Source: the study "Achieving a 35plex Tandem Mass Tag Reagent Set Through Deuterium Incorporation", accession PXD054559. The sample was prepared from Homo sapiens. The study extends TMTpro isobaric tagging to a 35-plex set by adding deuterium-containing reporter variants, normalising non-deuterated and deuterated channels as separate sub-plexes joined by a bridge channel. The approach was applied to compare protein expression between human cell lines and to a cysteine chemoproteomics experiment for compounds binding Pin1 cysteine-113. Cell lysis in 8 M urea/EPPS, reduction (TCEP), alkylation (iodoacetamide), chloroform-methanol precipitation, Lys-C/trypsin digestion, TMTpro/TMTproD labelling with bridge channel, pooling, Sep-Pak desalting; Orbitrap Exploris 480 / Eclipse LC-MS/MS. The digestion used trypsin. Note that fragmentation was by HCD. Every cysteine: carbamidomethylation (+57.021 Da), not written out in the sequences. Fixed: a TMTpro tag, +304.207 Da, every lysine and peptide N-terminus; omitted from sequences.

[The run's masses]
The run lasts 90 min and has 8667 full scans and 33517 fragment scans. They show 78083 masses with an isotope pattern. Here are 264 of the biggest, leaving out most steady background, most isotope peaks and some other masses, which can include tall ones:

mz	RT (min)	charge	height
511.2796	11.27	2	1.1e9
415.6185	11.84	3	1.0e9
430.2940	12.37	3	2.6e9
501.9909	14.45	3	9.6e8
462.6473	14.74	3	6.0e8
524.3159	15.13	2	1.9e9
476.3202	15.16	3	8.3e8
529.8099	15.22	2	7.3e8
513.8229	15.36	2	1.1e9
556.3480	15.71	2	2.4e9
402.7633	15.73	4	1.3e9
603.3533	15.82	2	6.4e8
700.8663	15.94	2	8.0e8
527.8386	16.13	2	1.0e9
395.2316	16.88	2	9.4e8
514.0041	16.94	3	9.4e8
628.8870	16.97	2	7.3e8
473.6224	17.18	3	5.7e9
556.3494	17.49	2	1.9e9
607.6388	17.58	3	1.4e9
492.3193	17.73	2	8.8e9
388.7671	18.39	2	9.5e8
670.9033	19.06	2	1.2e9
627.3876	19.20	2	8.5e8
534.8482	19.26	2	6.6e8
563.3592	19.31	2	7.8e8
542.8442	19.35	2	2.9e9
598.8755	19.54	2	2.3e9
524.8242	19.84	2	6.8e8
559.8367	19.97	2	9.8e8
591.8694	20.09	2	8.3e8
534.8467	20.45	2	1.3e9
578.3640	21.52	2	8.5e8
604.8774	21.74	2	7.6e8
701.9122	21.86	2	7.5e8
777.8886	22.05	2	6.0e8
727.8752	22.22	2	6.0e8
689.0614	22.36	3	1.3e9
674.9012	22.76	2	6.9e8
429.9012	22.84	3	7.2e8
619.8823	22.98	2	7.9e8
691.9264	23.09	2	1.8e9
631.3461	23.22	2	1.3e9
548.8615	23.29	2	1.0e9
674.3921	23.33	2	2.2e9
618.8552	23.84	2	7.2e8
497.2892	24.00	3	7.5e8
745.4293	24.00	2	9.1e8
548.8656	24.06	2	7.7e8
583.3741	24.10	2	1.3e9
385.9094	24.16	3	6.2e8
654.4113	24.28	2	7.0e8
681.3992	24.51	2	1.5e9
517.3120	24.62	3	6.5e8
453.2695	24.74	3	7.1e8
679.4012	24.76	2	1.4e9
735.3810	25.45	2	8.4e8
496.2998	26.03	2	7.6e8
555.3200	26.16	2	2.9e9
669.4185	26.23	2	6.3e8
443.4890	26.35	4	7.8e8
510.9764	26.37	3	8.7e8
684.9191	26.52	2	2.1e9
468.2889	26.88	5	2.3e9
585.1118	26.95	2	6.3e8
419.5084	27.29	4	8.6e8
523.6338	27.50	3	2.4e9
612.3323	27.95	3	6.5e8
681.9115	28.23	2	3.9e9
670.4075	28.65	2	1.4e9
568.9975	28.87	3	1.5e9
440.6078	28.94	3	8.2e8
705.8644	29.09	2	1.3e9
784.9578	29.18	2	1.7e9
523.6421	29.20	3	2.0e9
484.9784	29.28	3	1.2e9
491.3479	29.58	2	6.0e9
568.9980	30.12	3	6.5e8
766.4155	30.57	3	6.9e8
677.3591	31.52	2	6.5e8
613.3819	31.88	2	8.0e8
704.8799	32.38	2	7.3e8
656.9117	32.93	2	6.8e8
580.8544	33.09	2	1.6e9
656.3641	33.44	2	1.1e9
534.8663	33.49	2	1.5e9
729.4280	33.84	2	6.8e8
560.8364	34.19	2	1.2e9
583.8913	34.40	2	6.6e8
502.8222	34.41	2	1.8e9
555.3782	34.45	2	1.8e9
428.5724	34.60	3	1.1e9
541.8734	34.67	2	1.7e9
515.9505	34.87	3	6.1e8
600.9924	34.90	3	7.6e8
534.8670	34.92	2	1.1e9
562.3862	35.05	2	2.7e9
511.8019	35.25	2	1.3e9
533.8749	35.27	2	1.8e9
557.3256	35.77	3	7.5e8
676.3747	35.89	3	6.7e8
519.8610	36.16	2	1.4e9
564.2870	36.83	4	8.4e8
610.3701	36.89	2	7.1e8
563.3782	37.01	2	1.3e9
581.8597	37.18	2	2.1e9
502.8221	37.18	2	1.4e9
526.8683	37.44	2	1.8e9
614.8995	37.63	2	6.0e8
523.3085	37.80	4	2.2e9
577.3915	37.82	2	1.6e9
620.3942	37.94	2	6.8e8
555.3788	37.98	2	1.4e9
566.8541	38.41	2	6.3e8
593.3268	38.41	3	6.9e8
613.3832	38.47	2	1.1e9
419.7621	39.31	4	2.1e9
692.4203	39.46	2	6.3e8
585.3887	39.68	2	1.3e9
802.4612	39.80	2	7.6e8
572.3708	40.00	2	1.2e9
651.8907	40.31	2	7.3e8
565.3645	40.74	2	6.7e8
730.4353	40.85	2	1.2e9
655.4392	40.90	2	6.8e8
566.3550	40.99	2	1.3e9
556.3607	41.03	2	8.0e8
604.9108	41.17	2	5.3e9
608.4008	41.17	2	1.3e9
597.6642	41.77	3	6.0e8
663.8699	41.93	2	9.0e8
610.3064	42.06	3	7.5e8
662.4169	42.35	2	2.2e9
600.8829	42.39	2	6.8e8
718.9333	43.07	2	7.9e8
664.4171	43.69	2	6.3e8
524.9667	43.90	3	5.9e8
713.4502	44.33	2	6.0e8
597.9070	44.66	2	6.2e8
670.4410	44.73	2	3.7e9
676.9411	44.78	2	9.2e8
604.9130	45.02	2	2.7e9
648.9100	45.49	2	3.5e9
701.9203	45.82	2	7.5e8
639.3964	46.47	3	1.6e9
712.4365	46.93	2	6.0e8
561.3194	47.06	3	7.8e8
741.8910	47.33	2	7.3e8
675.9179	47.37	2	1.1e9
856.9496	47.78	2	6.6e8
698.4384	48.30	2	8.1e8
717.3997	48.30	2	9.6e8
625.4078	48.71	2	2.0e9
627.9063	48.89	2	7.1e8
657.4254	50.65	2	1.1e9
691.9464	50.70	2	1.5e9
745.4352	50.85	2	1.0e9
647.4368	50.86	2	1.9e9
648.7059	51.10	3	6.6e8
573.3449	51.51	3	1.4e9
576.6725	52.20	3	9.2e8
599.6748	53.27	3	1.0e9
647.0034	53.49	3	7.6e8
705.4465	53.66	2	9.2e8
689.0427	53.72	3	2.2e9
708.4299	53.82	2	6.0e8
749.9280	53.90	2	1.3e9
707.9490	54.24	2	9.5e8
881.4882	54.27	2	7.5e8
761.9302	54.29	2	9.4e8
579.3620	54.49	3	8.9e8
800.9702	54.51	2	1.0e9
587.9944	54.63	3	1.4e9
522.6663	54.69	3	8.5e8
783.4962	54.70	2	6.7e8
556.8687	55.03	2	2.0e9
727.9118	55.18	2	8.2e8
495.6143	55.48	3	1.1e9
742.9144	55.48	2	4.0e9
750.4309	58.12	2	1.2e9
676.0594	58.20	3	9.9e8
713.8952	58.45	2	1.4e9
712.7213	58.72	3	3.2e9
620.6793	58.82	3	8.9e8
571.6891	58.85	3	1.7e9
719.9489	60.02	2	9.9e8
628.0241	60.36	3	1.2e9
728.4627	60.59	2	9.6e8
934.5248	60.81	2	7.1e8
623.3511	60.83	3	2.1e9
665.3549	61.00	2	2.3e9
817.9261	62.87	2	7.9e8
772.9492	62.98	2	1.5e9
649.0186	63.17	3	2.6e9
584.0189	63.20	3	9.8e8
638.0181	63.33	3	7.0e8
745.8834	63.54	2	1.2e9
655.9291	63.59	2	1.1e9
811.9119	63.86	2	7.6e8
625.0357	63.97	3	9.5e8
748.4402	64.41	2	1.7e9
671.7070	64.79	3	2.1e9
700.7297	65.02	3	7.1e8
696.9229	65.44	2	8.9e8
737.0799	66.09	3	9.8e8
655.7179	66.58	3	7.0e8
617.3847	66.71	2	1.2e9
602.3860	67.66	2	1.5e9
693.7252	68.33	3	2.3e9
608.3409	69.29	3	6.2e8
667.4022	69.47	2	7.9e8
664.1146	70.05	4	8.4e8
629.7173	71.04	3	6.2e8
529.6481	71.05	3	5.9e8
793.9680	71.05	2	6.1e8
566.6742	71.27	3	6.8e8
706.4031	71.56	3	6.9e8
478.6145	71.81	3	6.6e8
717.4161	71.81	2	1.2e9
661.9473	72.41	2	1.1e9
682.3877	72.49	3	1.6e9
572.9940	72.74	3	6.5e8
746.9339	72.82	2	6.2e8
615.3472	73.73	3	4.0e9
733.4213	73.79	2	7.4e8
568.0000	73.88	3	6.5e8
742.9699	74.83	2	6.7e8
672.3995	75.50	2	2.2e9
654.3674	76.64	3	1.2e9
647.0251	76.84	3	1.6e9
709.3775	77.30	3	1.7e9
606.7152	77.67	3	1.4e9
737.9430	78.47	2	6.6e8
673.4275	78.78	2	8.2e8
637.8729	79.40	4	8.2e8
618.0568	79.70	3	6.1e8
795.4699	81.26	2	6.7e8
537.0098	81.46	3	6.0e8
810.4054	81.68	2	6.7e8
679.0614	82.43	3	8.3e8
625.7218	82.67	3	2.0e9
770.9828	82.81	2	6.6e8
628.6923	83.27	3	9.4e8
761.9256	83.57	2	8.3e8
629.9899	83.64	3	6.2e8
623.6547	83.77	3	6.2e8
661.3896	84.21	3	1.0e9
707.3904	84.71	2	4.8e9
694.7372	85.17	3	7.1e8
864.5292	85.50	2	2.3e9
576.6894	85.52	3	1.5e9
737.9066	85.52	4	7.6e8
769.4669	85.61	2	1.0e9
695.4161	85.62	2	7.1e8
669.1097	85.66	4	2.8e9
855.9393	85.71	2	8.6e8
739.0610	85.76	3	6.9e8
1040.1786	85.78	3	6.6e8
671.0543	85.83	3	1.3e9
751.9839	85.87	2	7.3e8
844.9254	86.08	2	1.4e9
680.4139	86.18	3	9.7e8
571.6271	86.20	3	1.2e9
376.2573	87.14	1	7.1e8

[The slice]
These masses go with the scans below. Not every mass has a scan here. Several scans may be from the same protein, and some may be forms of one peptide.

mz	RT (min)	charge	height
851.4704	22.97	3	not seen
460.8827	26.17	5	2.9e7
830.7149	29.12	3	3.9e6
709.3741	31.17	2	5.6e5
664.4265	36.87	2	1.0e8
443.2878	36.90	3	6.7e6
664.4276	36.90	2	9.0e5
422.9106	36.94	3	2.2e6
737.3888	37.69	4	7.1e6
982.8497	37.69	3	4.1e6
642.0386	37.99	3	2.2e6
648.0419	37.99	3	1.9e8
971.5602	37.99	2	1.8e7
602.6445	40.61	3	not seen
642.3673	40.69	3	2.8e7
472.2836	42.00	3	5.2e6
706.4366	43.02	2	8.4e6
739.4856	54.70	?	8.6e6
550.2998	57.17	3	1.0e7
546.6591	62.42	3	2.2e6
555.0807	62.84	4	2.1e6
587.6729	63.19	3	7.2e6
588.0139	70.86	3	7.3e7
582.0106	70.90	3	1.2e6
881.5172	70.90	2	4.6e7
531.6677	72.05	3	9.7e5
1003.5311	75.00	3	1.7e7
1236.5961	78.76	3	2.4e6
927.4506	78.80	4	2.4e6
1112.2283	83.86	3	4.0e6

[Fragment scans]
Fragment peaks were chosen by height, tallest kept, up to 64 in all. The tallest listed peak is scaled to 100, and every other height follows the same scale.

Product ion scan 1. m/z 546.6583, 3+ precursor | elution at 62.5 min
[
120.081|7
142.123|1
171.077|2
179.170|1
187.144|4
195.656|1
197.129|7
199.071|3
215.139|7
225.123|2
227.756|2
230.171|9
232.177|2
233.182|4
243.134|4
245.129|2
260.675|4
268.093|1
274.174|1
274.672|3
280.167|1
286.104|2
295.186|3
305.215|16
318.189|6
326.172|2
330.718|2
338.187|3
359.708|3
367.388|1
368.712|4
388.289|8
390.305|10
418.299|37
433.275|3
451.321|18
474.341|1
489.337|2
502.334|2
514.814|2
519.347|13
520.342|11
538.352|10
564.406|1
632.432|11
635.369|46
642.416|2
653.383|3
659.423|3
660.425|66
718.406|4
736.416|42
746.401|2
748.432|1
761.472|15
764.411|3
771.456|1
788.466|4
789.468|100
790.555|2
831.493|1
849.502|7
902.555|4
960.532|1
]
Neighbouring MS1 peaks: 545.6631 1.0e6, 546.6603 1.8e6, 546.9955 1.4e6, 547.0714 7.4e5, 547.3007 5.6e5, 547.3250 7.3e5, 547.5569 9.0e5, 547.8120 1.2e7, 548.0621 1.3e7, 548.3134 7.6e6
Fragment matches: none made
Leading candidate: no confident match

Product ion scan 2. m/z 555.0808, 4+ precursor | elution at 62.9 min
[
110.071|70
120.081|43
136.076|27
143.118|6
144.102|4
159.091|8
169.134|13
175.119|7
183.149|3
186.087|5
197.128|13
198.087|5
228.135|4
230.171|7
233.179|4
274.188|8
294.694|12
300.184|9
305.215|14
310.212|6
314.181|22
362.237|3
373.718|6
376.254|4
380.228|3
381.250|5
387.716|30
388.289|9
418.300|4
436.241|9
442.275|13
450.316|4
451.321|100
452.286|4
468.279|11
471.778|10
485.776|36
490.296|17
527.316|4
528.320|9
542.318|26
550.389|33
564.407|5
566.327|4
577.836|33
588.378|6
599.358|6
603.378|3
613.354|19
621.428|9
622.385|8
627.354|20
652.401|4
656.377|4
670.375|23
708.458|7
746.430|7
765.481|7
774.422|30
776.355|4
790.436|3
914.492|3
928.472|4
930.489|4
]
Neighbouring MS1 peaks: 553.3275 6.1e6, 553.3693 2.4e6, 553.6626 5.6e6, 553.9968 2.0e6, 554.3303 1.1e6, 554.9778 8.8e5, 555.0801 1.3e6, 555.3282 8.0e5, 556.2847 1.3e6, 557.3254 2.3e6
Fragment matches: H immonium (110.07); F immonium (120.08); internal PV-CO (169.13); internal AN (186.09); internal PV (197.13); internal NL (228.14); cleaved tag (305.22); internal PVI (310.21); b3 2+ (314.18); b1 (362.24); internal PVIA (381.25); b4 2+ (387.72); b5 2+ (436.24); y1 (451.32); internal PVIAA (452.29); b6 2+ (485.78); b2 (490.30); b7 2+ (542.32); y2 (550.39); internal PVIAAN (566.33); b8 2+ (577.84); a3 (599.36); b9 2+ (613.35); y3 (621.43); b3 (627.35); b10 2+ (670.38); y4 (708.46); b12-H2O 2+ (746.43); y5 (765.48); b4 (774.42); b13-NH3 2+ (790.44)
Leading candidate: GQHFPVIAANLGSAVK
Conf.: firm, 99%

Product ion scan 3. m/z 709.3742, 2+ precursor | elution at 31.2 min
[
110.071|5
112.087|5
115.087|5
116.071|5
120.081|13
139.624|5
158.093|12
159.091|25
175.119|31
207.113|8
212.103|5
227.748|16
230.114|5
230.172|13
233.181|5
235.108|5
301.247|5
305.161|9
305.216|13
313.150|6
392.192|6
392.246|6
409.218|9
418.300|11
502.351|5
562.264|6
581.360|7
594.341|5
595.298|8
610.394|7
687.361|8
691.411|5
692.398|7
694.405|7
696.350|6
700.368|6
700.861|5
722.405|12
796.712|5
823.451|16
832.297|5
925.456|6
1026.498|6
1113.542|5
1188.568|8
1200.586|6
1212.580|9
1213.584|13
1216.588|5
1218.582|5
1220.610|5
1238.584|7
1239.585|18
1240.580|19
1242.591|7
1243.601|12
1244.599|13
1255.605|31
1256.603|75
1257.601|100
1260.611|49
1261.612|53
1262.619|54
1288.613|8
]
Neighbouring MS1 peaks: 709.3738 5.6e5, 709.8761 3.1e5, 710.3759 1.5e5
Fragment matches: R-NH3 immonium (112.09); F immonium (120.08); y1-NH3 (158.09); W immonium (159.09); y1 (175.12); y2-NH3 (305.16); cleaved tag (305.22); y3-NH3 (392.19); b1 (392.25); y3 (409.22); b3 (594.34); y4 (595.30); a4 (694.41); y5 (696.35); precursor-H2O 2+ (700.37); precursor-NH3 2+ (700.86); b4 (722.41); b5 (823.45); y7 (925.46); y8 (1026.50)
Leading candidate: STTQTWSFR
Conf.: firm, 99%

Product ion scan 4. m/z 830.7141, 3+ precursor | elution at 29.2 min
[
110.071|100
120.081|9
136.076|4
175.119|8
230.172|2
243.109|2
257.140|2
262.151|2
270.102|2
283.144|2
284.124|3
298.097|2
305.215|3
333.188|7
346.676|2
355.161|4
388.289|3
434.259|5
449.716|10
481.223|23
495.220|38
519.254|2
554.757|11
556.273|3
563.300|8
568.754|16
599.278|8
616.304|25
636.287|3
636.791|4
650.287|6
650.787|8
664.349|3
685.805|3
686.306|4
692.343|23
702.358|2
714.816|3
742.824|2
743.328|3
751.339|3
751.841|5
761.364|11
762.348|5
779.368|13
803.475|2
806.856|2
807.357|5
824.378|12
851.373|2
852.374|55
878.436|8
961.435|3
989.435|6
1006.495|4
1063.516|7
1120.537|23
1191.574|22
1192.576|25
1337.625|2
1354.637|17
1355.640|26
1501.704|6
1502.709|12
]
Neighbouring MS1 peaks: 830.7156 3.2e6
Fragment matches: H immonium (110.07); F immonium (120.08); Y immonium (136.08); y1 (175.12); internal GGQ (243.11); y2 (262.15); internal CH-CO (270.10); internal PGE (284.12); internal CH (298.10); cleaved tag (305.22); y3 (333.19); internal PGEA (355.16); b1 (434.26); b5 2+ (495.22); y5 (519.25); b2 (563.30); b6 2+ (568.75); y6-NH3 (599.28); y6 (616.30); b7 2+ (650.29); b7 2+ iso1 (650.79); a3 (664.35); b8 2+ (685.81); b8 2+ iso1 (686.31); b3 (692.34); b10 2+ (742.82); b10 2+ iso1 (743.33); y7-H2O (761.36); y7-NH3 (762.35); y7 (779.37); b11 2+ (806.86); a4 (824.38); b4 (852.37); y8 (878.44); a5 (961.44); b5 (989.44); y9 (1006.50); y10 (1063.52); y11 (1120.54); y12 (1191.57); y12 iso1 (1192.58); y13-NH3 (1337.63); y13 (1354.64); y13 iso1 (1355.64); y14 (1501.70)
Leading candidate: EEECHFYAGGQVYPGEASR
Conf.: firm, 99%

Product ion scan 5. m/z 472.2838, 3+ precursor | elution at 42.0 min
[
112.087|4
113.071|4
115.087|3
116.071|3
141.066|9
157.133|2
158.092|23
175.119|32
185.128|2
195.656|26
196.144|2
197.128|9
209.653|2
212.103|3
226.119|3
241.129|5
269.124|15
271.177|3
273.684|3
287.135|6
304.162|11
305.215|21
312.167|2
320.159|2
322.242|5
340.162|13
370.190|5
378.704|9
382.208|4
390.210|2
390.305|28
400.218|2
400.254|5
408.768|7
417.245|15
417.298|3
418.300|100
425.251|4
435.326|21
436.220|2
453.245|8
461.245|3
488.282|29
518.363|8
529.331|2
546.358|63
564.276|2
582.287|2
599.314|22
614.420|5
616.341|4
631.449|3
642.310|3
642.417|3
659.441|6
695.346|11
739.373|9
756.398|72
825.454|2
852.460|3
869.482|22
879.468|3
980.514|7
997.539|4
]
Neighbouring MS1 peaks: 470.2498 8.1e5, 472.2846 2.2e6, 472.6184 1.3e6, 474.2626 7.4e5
Fragment matches: R-NH3 immonium (112.09); internal GT(-h2o)-CO (113.07); internal GT(-h2o) (141.07); internal AI-CO (157.13); y1-NH3 (158.09); y1 (175.12); internal AI (185.13); internal T(-h2o)Q (212.10); internal GT(-h2o)Q (269.12); y2-NH3 (287.14); y2 (304.16); cleaved tag (305.22); internal GT(-h2o)QA (340.16); y7-NH3 2+ (370.19); y7 2+ (378.70); internal QIGT(-h2o) (382.21); a1 (390.31); y3-NH3 (400.22); y3 (417.25); b1 (418.30); y4 (488.28); a2 (518.36); b2-NH3 (529.33); b2 (546.36); y5-NH3 (599.31); y5 (616.34); a3 (631.45); b3-NH3 (642.42); b3 (659.44); y7-NH3 (739.37); y7 (756.40); y8-NH3 (852.46); y8 (869.48); y9-NH3 (980.51); y9 (997.54)
Leading candidate: IQIGT(-h2o)QAIER
Conf.: good, 90%

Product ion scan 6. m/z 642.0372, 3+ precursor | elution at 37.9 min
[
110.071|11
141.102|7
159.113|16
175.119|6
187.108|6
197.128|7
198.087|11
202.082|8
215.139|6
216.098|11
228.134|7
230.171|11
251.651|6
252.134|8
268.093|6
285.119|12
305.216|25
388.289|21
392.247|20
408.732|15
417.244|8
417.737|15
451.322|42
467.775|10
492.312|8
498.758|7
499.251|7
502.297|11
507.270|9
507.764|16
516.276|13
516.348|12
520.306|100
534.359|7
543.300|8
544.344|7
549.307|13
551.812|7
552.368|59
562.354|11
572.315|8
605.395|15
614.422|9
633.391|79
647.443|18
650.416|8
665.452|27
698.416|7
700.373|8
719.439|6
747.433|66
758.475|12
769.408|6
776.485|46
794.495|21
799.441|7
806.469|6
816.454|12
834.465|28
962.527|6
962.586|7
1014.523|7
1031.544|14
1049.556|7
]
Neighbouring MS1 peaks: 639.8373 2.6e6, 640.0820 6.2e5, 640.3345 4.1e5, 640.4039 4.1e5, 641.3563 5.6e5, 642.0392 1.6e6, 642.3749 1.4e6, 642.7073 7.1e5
Fragment matches: internal IT-H2O (197.13); internal QS(-h2o) (198.09); internal NS (202.08); internal IT (215.14); internal SQ (216.10); internal LN (228.13); internal SQS(-h2o) (285.12); cleaved tag (305.22); b1 (392.25); y1 (451.32); a2 (492.31); b2-H2O (502.30); b2 (520.31); y2-H2O (534.36); y2 (552.37); a3 (605.40); b3 (633.39); y3-H2O (647.44); y3 (665.45); a4 (719.44); b4 (747.43); y4-H2O (776.49); y4 (794.50); a5 (806.47); b5-H2O (816.45); b5 (834.47); b6 (962.53); y6 (962.59); b7-NH3 (1014.52); b7 (1031.54)
Leading candidate: SQLNSQS(-h2o)VEITK
Conf.: fair, 65%
Lower-ranked matches: SQLNSQSVE(-h2o)ITK (speculative, 20%)

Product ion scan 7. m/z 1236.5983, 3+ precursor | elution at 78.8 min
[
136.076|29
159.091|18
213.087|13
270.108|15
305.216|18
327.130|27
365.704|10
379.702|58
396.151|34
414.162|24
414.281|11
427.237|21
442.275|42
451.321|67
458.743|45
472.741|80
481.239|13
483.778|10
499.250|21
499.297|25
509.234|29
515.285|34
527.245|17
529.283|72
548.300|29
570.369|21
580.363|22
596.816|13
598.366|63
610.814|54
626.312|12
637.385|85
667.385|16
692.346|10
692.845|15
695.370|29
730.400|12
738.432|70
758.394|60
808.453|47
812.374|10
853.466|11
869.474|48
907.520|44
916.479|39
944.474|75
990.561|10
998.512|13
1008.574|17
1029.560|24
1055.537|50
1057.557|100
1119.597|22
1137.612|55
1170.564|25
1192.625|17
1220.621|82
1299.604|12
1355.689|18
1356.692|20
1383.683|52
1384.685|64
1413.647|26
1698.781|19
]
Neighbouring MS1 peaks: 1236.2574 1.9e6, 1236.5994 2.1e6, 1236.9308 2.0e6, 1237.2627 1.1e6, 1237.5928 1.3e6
Fragment matches: Y immonium (136.08); W immonium (159.09); internal PD (213.09); internal PDG (270.11); cleaved tag (305.22); internal PDGG (327.13); b4 2+ (379.70); internal PDGGS (414.16); a1 (414.28); b1 (442.28); y1 (451.32); b5 2+ (472.74); b2 (499.30); internal PDGGSL (527.25); b6 2+ (529.28); a3 (570.37); y2 (580.36); b3 (598.37); b7 2+ (610.81); y3 (637.39); b8 2+ (692.35); b8 2+ iso1 (692.85); a4 (730.40); y4 (738.43); b4 (758.39); y12-H2O 2+ (812.37); y5 (869.47); a5 (916.48); b5 (944.47); y6 (998.51); a6 (1029.56); y7 (1055.54); b6 (1057.56); y8 (1170.56); a7 (1192.63); b7 (1220.62); y9 (1299.60); a8 (1355.69); a8 iso1 (1356.69); b8 (1383.68); b8 iso1 (1384.69); y10 (1413.65); y13 (1698.78)
Leading candidate: HGVCWIYYPDGGSLVGEVNEDGEMTGEK via the M+1 peak
Conf.: firm, 99%

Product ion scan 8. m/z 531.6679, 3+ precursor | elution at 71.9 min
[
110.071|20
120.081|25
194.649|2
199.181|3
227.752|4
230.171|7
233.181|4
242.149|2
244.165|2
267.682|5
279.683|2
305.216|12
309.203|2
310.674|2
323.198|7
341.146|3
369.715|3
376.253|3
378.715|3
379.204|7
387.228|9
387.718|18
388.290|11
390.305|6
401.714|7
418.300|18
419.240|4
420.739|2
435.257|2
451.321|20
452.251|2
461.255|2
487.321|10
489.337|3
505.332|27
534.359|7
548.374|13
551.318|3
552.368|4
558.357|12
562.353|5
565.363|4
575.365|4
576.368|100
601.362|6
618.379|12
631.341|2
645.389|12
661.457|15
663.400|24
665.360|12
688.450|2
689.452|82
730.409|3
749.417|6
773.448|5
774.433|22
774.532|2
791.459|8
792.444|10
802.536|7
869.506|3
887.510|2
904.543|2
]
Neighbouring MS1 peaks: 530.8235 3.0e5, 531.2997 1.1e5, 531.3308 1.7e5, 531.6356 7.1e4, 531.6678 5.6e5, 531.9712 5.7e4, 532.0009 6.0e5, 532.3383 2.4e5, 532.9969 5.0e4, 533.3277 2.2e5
Fragment matches: internal LQ (242.15); y2-H2O 2+ (267.68); cleaved tag (305.22); y3-H2O 2+ (323.20); internal QE(-h2o)T (341.15); y4-H2O 2+ (387.23); y4-NH3 2+ (387.72); a1 (390.31); b1 (418.30); y1 (451.32); b2-H2O (487.32); b2 (505.33); y2-H2O (534.36); a3 (548.37); y2 (552.37); b3-H2O (558.36); b3 (576.37); y3-H2O (645.39); a4 (661.46); y3 (663.40); b4 (689.45); y4-H2O (773.45); y4-NH3 (774.43); y4 (791.46); b5 (802.54); y5-NH3 (887.51); y5 (904.54)
Leading candidate: LSALLQE(-h2o)TK
Conf.: tentative, 45%
Lower-ranked matches: LSALLQET(-h2o)K (tentative, 45%)

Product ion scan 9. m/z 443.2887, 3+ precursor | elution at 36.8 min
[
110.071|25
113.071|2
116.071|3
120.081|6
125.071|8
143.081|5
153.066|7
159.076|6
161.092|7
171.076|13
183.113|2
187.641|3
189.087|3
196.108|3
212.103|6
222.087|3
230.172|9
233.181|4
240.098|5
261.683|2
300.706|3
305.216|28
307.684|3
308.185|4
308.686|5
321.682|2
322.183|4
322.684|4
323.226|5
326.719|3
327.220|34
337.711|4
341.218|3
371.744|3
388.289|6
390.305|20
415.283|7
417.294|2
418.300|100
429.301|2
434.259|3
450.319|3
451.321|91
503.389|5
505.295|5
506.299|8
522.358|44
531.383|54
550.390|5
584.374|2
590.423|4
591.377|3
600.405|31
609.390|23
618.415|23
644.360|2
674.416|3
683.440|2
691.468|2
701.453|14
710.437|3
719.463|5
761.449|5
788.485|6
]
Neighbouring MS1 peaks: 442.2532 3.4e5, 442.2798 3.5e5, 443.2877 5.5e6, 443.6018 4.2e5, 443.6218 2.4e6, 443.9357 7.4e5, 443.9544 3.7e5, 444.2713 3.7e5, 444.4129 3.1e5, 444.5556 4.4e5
Fragment matches: internal SA (159.08); internal ST-CO (161.09); internal ST-H2O (171.08); internal ST (189.09); y2 2+ (261.68); cleaved tag (305.22); a1 (390.31); b1 (418.30); y1 (451.32); a2 (503.39); y2 (522.36); b2 (531.38); a3 (590.42); y3-H2O (591.38); b3-H2O (600.41); y3 (609.39); b3 (618.42); a4 (691.47); b4-H2O (701.45); y4 (710.44); b4 (719.46); b5-H2O (788.49)
Leading candidate: LLSTSAK
Conf.: firm, 99%

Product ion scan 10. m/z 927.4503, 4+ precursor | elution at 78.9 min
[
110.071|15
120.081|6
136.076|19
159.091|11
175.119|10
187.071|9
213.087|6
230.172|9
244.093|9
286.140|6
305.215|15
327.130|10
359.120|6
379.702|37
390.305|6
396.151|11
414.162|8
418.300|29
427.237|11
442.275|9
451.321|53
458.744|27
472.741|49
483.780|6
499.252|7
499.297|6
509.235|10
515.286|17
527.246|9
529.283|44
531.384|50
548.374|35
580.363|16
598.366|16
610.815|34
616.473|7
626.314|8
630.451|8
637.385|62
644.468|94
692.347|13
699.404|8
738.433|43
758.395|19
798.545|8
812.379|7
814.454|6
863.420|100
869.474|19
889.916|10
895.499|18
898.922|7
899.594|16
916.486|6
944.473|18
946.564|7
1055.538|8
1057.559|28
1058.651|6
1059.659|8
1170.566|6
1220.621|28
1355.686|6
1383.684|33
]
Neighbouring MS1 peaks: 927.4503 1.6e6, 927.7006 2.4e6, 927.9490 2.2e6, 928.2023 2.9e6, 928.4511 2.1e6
Fragment matches: H immonium (110.07); Y immonium (136.08); W immonium (159.09); internal GE (187.07); internal PD (213.09); internal NE (244.09); internal VGE (286.14); cleaved tag (305.22); internal PDGG (327.13); internal NED (359.12); b4 2+ (379.70); internal PDGGS (414.16); b1 (442.28); y1 (451.32); b5 2+ (472.74); b2 (499.30); internal PDGGSL (527.25); b6 2+ (529.28); y2 (580.36); b3 (598.37); b7 2+ (610.82); y3 (637.39); b8 2+ (692.35); y4 (738.43); b4 (758.40); y12-H2O 2+ (812.38); y5 (869.47); b13-H2O 2+ (889.92); b13 2+ (898.92); a5 (916.49); b5 (944.47); y7 (1055.54); b6 (1057.56); y8 (1170.57); b7 (1220.62); a8 (1355.69); b8 (1383.68)
Leading candidate: HGVCWIYYPDGGSLVGEVNEDGEMTGEK
Conf.: firm, 99%

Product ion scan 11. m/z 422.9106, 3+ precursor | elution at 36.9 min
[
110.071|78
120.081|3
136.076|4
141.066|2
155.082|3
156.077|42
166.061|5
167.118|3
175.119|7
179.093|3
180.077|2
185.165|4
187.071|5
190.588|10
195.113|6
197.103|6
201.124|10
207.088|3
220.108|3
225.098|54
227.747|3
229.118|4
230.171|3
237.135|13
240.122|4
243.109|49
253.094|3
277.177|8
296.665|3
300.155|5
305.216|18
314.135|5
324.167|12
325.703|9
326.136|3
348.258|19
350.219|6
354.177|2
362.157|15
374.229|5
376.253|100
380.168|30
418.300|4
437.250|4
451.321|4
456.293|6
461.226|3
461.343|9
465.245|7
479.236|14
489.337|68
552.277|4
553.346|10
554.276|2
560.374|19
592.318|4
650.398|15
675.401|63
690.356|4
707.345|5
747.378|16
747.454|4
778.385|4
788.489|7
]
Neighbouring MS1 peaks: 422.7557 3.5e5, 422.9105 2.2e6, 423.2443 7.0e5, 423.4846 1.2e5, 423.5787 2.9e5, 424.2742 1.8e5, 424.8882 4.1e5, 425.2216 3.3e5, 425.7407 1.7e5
Fragment matches: none made
Leading candidate: no confident match

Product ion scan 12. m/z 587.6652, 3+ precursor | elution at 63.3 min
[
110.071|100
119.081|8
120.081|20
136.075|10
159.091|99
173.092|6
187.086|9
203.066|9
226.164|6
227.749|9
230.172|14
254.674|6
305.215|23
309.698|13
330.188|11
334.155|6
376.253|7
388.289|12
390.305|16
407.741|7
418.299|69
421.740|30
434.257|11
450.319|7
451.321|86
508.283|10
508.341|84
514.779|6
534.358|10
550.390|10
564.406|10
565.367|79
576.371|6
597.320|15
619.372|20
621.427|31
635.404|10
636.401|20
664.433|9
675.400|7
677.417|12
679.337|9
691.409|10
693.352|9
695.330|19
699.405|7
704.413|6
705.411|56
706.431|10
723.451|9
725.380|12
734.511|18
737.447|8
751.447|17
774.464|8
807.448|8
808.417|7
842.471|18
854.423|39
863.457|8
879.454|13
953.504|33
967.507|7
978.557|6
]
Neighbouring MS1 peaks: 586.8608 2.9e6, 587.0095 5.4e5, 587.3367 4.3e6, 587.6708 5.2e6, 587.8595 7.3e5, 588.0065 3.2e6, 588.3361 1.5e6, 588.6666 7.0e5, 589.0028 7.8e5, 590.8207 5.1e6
Fragment matches: F immonium (120.08); W immonium (159.09); internal AT (173.09); internal SD (203.07); y1 2+ (226.16); y2 2+ (254.67); cleaved tag (305.22); internal FW (334.16); a1 (390.31); b1 (418.30); y1 (451.32); y2 (508.34); b2 (565.37); y3-NH3 (619.37); y3 (636.40); a3 (723.45); y4 (737.45); b3 (751.45); b5 (953.50)
Leading candidate: IFWSDATQGK
Conf.: firm, 99%

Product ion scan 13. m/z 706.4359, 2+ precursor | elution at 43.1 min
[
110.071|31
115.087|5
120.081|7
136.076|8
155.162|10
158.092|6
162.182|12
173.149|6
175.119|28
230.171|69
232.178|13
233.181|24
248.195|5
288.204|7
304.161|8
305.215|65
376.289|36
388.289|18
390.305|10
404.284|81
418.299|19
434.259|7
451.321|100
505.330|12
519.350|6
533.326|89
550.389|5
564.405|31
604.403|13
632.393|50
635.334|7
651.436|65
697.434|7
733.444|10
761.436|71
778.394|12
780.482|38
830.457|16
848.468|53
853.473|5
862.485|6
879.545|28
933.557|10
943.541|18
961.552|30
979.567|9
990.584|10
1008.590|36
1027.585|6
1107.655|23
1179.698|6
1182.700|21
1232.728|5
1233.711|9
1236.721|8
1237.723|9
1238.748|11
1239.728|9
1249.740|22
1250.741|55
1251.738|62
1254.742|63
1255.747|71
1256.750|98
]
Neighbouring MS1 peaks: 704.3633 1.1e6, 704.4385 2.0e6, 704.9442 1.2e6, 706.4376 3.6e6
Fragment matches: cleaved tag (305.22); a1 (376.29); b1 (404.28); y1 (451.32); a2 (505.33); b2 (533.33); y2 (564.41); a3 (604.40); b3 (632.39); y3 (651.44); precursor-H2O 2+ (697.43); a4 (733.44); b4 (761.44); y4 (780.48); b5-H2O (830.46); b5 (848.47); y5 (879.55); a6 (933.56); b6-H2O (943.54); b6 (961.55); y6-H2O (990.58); y6 (1008.59)
Leading candidate: VEVESIK
Conf.: tentative, 60%
Lower-ranked matches: VEVESLK (speculative, 35%)

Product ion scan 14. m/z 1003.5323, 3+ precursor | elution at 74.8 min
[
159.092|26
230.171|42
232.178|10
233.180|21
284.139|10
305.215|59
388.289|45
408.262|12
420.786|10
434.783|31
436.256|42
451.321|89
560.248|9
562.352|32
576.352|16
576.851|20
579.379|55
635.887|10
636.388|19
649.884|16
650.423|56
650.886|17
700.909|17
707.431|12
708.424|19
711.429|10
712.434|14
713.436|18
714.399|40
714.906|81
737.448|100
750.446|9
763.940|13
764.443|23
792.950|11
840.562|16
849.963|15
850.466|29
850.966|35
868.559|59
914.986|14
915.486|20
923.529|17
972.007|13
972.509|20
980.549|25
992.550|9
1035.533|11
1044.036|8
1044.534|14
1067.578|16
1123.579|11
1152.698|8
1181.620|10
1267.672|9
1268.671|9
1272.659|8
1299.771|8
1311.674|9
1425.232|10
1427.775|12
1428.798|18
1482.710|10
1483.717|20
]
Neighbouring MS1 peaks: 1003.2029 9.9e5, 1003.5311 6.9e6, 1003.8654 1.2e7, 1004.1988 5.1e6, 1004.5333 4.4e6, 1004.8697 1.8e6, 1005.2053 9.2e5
Fragment matches: W immonium (159.09); internal PW (284.14); cleaved tag (305.22); a1 (408.26); b2 2+ (434.78); b1 (436.26); y1 (451.32); internal PWFE (560.25); y2-NH3 (562.35); b4 2+ (576.35); b4 2+ iso1 (576.85); y2 (579.38); b5 2+ (649.88); y3 (650.42); b6 2+ (714.40); y4 (737.45); b7 2+ (763.94); b7 2+ iso1 (764.44); a2 (840.56); b9 2+ (849.96); b9 2+ iso1 (850.47); b9 2+ iso2 (850.97); b2 (868.56); y5 (923.53); y6 (980.55); y7 (1067.58); y8 (1181.62); y11 (1482.71)
Leading candidate: MKPWFEVGDENSGWSAQK
Conf.: firm, 99%

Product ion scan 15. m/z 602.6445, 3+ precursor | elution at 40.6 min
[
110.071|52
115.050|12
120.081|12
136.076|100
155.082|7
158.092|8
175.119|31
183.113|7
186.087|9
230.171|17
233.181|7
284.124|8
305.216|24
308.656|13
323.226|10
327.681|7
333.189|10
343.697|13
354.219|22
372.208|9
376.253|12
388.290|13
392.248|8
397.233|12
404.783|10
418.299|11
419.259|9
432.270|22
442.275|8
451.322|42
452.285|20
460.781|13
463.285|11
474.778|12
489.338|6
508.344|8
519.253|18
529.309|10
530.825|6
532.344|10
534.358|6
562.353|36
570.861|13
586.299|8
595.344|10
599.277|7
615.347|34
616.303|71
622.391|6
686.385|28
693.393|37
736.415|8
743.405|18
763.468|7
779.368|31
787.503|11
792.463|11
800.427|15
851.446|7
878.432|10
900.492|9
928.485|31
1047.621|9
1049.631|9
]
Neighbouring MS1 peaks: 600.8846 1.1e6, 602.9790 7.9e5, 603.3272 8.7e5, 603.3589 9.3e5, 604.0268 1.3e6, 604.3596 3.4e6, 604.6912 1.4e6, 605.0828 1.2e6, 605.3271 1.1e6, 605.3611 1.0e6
Compared with scan 4, this peptide measures about 684.21 Da lighter. Recurring here: scan 4's y1, y3, y5, y6, y7 and y8.
Fragment matches: internal GG (115.05); F immonium (120.08); Y immonium (136.08); internal PG (155.08); y1-NH3 (158.09); y1 (175.12); internal GQ (186.09); internal PGE (284.12); cleaved tag (305.22); y6 2+ (308.66); y3 (333.19); b1 (452.29); y5 (519.25); y6-NH3 (599.28); b2 (615.35); y6 (616.30); b3 (686.39); b4 (743.41); y7 (779.37); b5 (800.43); y8 (878.43); a6 (900.49); b6 (928.49)
Leading candidate: FYAGGQVYPGEASR
Conf.: firm, 99%

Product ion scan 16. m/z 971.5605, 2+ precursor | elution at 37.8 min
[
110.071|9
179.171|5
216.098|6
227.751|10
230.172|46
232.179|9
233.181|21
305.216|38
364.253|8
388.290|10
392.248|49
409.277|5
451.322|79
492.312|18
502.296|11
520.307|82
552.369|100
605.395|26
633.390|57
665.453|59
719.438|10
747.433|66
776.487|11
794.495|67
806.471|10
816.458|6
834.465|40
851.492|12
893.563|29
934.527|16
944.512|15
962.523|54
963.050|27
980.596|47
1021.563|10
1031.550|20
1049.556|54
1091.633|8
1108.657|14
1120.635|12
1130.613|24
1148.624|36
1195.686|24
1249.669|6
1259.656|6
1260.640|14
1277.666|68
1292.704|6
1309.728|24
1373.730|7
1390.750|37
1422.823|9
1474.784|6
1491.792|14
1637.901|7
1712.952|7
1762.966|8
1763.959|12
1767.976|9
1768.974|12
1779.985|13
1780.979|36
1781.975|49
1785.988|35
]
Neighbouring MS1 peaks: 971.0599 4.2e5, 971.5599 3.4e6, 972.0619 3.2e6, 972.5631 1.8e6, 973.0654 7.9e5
Fragment matches: internal SQ (216.10); cleaved tag (305.22); a1 (364.25); b1 (392.25); y1 (451.32); a2 (492.31); b2-H2O (502.30); b2 (520.31); y2 (552.37); a3 (605.40); b3 (633.39); y3 (665.45); a4 (719.44); b4 (747.43); y4-H2O (776.49); y4 (794.50); a5 (806.47); b5-H2O (816.46); b5 (834.47); y5 (893.56); a6 (934.53); b6-H2O (944.51); b6 (962.52); precursor-NH3 2+ (963.05); y6 (980.60); a7 (1021.56); b7-H2O (1031.55); b7 (1049.56); y7-NH3 (1091.63); y7 (1108.66); a8 (1120.64); b8-H2O (1130.61); b8 (1148.62); y8 (1195.69); a9 (1249.67); b9-H2O (1259.66); b9-NH3 (1260.64); b9 (1277.67); y9-NH3 (1292.70); y9 (1309.73); b10-NH3 (1373.73); b10 (1390.75); y10 (1422.82); b11-NH3 (1474.78); b11 (1491.79)
Leading candidate: SQLNSQSVEITK
Conf.: firm, 99%

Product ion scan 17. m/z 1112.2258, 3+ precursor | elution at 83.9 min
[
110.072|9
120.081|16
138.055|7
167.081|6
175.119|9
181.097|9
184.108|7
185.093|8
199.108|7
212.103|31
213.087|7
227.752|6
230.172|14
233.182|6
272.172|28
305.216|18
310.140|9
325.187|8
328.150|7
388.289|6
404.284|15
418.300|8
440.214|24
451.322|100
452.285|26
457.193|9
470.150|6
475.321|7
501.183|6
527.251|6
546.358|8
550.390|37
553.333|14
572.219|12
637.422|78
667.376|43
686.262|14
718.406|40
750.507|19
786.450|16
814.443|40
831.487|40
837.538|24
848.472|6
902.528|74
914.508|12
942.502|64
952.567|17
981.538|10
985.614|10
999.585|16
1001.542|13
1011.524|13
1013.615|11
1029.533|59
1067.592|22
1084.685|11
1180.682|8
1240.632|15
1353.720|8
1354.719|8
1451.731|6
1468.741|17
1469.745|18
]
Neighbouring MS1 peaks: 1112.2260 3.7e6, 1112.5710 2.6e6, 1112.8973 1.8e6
Fragment matches: F immonium (120.08); internal SP-H2O (167.08); internal PT-H2O (181.10); internal PN-CO (184.11); internal SP (185.09); internal PT (199.11); internal PN (212.10); internal DP (213.09); cleaved tag (305.22); internal PTE-H2O (310.14); internal PNI (325.19); internal PTE (328.15); internal PNID (440.21); y1 (451.32); b1 (452.29); internal PTEE (457.19); y2 (550.39); b2 (553.33); y3 (637.42); b3 (667.38); internal PTEEND (686.26); y4 (750.51); a4 (786.45); b4 (814.44); y5 (837.54); a5 (914.51); b5 (942.50); y6 (952.57); a6 (1001.54); b6-H2O (1011.52); b6 (1029.53); y7 (1067.59); y8 (1180.68); b8 (1240.63); b9 (1353.72); b9 iso1 (1354.72); b10 (1468.74); b10 iso1 (1469.75)
Leading candidate: FTNFQSPNIDPTEENDLDDSLSVK via the M+1 peak
Conf.: good, 85%
Lower-ranked matches: FTNFQSPNIDPTEEN(deam)DLDDSLSVK (speculative, 10%)

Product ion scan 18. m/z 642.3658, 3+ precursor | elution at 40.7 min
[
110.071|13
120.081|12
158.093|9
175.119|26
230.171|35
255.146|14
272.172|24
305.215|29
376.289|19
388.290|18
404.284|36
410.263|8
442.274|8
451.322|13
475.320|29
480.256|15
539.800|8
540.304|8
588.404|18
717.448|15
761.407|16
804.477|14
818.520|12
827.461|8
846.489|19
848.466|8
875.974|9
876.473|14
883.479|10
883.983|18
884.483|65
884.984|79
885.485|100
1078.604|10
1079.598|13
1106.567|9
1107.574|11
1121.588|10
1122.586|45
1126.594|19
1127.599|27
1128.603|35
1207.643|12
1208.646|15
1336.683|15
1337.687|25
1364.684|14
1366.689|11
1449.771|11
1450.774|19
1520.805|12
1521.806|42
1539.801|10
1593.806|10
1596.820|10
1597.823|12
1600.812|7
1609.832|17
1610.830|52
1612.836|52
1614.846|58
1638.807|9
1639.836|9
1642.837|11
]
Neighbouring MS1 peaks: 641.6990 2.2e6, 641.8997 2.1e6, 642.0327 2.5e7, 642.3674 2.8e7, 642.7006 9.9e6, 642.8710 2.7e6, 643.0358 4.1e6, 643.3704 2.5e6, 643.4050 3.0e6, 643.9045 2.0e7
Fragment matches: y1-NH3 (158.09); y1 (175.12); y2-NH3 (255.15); y2 (272.17); cleaved tag (305.22); a1 (376.29); b1 (404.28); b2 (475.32); y6 2+ (539.80); y6 2+ iso1 (540.30); b3 (588.40); b4 (717.45); y4 (818.52); b5 (846.49); y6 (1078.60); y6 iso1 (1079.60); b7 (1106.57); b7 iso1 (1107.57); y7 (1207.64); y7 iso1 (1208.65); y8 (1336.68); y8 iso1 (1337.69); y9 (1449.77); y9 iso1 (1450.77); y10 (1520.81); y10 iso1 (1521.81)
Leading candidate: VALEEMENKPR via the M+1 peak
Conf.: good, 90%

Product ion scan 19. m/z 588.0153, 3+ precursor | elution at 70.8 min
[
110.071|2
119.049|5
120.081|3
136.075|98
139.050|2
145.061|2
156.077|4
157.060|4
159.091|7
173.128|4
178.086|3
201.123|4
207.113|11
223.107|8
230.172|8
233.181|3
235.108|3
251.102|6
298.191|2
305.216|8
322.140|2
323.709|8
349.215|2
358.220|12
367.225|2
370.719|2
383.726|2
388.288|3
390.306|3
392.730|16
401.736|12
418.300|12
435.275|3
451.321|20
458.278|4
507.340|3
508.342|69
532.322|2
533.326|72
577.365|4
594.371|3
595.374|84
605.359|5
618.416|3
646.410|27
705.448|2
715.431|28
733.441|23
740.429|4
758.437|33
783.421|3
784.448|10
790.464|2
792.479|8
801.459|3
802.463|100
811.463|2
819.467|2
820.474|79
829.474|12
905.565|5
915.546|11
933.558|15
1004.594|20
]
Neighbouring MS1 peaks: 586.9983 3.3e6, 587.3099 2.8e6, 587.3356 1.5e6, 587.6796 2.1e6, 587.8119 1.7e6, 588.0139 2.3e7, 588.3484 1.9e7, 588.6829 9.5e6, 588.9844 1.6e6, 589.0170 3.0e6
Fragment matches: Y immonium (136.08); internal SG (145.06); internal LS-CO (173.13); internal LS (201.12); internal AY-CO (207.11); internal YS-CO (223.11); internal AY (235.11); internal YS (251.10); y3 2+ (298.19); cleaved tag (305.22); internal AYS (322.14); y4-H2O 2+ (370.72); a1 (390.31); b1 (418.30); y1 (451.32); y2 (508.34); b2 (533.33); y3-H2O (577.37); y3 (595.37); a3 (618.42); b3 (646.41); a4 (705.45); b4-H2O (715.43); b4 (733.44); y4-H2O (740.43); y4 (758.44); a5 (792.48); b5-H2O (802.46); y5-H2O (811.46); b5 (820.47); y5 (829.47); a6 (905.57); b6-H2O (915.55); b6 (933.56); b7 (1004.59)
Leading candidate: LDLSSLAYSGK
Conf.: firm, 99%

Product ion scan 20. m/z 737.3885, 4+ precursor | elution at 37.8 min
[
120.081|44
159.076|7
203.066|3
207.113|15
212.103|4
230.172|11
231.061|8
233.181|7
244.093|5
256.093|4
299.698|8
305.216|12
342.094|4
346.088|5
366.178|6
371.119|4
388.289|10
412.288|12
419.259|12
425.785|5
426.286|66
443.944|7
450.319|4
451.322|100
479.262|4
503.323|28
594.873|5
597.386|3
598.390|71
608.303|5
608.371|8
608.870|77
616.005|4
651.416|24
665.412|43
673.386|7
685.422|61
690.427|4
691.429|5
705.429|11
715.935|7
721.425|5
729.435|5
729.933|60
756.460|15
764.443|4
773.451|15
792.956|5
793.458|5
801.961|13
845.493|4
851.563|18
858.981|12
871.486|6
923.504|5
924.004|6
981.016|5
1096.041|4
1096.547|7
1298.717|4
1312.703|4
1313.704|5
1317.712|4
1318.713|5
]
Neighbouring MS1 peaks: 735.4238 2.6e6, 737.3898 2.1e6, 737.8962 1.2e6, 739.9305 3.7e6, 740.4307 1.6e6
Fragment matches: F immonium (120.08); internal AS (159.08); internal DD-CO (203.07); internal PN (212.10); internal DD (231.06); internal NE (244.09); y2 2+ (299.70); cleaved tag (305.22); internal DDD (346.09); internal PGPN (366.18); b1 (419.26); b2 2+ (426.29); y1 (451.32); internal PGPNI (479.26); b4 2+ (503.32); y2 (598.39); internal PGPNIE (608.30); b6 2+ (608.87); b7 2+ (665.41); y3 (685.42); b8-NH3 2+ (721.43); b8 2+ (729.93); y4 (756.46); b9-H2O 2+ (764.44); b9 2+ (773.45); b10-H2O 2+ (792.96); b10-H2O 2+ iso1 (793.46); b10 2+ (801.96); b2 (851.56); b11 2+ (858.98); y5 (871.49); b12 2+ (923.50); b12 2+ iso1 (924.00); b13 2+ (981.02); b15 2+ (1096.04); b15 2+ iso1 (1096.55)
Leading candidate: NKPGPNIESGNEDDDASFK
Conf.: firm, 99%

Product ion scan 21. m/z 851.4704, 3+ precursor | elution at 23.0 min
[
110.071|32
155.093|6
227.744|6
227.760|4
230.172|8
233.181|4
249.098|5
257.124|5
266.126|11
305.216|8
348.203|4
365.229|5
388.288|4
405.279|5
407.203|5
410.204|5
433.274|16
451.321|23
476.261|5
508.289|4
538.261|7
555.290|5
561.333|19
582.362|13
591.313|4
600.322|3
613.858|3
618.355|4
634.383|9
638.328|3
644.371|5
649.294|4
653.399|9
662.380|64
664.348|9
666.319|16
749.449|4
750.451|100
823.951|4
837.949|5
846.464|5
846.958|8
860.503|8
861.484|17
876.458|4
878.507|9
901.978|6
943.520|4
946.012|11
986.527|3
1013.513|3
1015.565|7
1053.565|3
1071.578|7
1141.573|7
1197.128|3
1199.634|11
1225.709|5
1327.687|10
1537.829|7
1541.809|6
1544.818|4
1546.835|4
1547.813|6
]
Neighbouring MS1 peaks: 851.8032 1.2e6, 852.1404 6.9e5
Fragment matches: H immonium (110.07); internal QQ (257.12); internal HQ (266.13); cleaved tag (305.22); internal PLH (348.20); a1 (405.28); internal PPSQ (410.20); b1 (433.27); y1 (451.32); internal QPLH (476.26); y6 2+ (508.29); internal PPSQQ (538.26); b2 (561.33); y2 (582.36); a3 (634.38); b3-H2O (644.37); y3 (653.40); b3 (662.38); internal PPSQQQ (666.32); y4 (750.45); b12 2+ (837.95); y5-NH3 (861.48); y5 (878.51); b13 2+ (901.98); b6 (943.52); y14 2+ (946.01); y6 (1015.57); b7-H2O (1053.57); b7 (1071.58); b8 (1199.63); y8 (1225.71); b9 (1327.69); b11 (1537.83)
Leading candidate: QQTPPSQQQPLHQPAMK
Conf.: firm, 99%

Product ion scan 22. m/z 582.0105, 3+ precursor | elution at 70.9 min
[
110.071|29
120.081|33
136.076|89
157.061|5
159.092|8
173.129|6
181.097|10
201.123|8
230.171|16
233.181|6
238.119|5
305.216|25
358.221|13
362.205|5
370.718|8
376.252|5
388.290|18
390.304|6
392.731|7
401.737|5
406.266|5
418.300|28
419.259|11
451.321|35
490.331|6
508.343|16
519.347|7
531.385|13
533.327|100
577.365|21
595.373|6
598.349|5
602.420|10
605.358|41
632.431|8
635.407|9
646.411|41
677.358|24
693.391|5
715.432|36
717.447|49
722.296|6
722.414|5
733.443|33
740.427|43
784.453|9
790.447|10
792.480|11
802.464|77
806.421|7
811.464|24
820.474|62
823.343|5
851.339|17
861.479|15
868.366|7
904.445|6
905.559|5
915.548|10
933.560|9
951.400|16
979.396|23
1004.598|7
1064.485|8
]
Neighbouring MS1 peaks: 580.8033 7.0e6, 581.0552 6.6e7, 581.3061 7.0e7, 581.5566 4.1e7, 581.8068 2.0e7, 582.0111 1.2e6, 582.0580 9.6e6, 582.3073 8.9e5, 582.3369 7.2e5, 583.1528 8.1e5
Compared with scan 19, this peptide measures about 18.01 Da lighter. The peaks in common include scan 19's b2, b3, b4, b5, b6, b7, y1 and y2. Moved by the same mass: that scan's y3 to 577.37, y4 to 740.43, y5 to 811.46.
Fragment matches: Y immonium (136.08); internal LS-CO (173.13); internal LS (201.12); cleaved tag (305.22); y4-NH3 2+ (362.21); y4 2+ (370.72); a1 (390.30); b1 (418.30); y1 (451.32); y2-H2O (490.33); y2 (508.34); b2 (533.33); y3 (577.37); b3 (646.41); b4-H2O (715.43); y4-H2O (722.41); b4 (733.44); y4 (740.43); a5 (792.48); b5-H2O (802.46); y5 (811.46); b5 (820.47); a6 (905.56); b6-H2O (915.55); b6 (933.56); b7 (1004.60)
Leading candidate: LDLSSLAYS(-h2o)GK
Conf.: good, 85%
Lower-ranked matches: other (speculative, 15%)

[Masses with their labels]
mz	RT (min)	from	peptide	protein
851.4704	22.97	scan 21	QQTPPSQQQPLHQPAMK	TNRC6A
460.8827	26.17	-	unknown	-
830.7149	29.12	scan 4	EEECHFYAGGQVYPGEASR	PRDX4
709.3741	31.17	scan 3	STTQTWSFR	VPS13D
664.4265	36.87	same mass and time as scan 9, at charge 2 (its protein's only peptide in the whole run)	LLSTSAK	UBE2E1 (rests on one peptide)
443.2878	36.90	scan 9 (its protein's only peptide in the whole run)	LLSTSAK	UBE2E1 (rests on one peptide)
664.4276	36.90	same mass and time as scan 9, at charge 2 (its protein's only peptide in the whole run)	LLSTSAK	UBE2E1 (rests on one peptide)
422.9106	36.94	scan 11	unknown	-
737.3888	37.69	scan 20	NKPGPNIESGNEDDDASFK	EIF5B
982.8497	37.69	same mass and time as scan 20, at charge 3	NKPGPNIESGNEDDDASFK	EIF5B
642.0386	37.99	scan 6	SQLNSQS(-h2o)VEITK (site uncertain)	USO1
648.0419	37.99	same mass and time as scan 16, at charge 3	SQLNSQSVEITK	USO1
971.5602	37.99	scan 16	SQLNSQSVEITK	USO1
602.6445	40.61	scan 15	FYAGGQVYPGEASR	PRDX4
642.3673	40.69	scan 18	VALEEMENKPR via the M+1 peak	UBR4
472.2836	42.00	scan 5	IQIGT(-h2o)QAIER	UBR4
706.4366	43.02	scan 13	VEVESIK (I or L uncertain)	UBR4 (or a close relative)
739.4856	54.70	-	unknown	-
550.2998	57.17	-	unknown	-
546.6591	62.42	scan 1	unknown	-
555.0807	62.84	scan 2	GQHFPVIAANLGSAVK	TNRC6A
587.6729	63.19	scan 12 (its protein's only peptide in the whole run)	IFWSDATQGK	LRP2 (rests on one peptide)
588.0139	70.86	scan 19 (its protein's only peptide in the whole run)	LDLSSLAYSGK	FXN (rests on one peptide)
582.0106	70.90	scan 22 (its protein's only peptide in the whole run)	LDLSSLAYS(-h2o)GK	FXN (rests on one peptide)
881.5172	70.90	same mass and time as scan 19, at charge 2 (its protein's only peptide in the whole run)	LDLSSLAYSGK	FXN (rests on one peptide)
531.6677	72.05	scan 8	LSALLQE(-h2o)TK (site uncertain)	USO1
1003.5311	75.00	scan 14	MKPWFEVGDENSGWSAQK	USO1
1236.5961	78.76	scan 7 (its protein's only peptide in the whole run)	HGVCWIYYPDGGSLVGEVNEDGEMTGEK via the M+1 peak	SETD7 (rests on one peptide)
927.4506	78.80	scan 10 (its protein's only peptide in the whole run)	HGVCWIYYPDGGSLVGEVNEDGEMTGEK	SETD7 (rests on one peptide)
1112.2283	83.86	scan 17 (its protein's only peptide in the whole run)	FTNFQSPNIDPTEENDLDDSLSVK via the M+1 peak	AFTPH (rests on one peptide)

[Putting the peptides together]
- Scans 2 and 21: 2 peptides of Trinucleotide repeat-containing gene 6A protein (TNRC6A, Q8NDV7). These scans cover residues 152-167 and 1468-1484 of its 1962 residues.
- Scans 4 and 15: 2 peptides of Peroxiredoxin-4 (PRDX4, Q13162). These scans cover residues 48-66 of its 271 residues.
- Scans 5, 13 and 18: 3 peptides of E3 ubiquitin-protein ligase UBR4 (UBR4, Q5T4S7). These scans cover residues 2354-2363, 4249-4255 and 4862-4872 of its 5183 residues. 1 of the peptides could also come from a close relative.
- Scans 6, 8, 14 and 16: 3 peptides of General vesicular transport factor p115 (USO1, O60763). These scans cover residues 259-276, 799-810 and 850-858 of its 962 residues.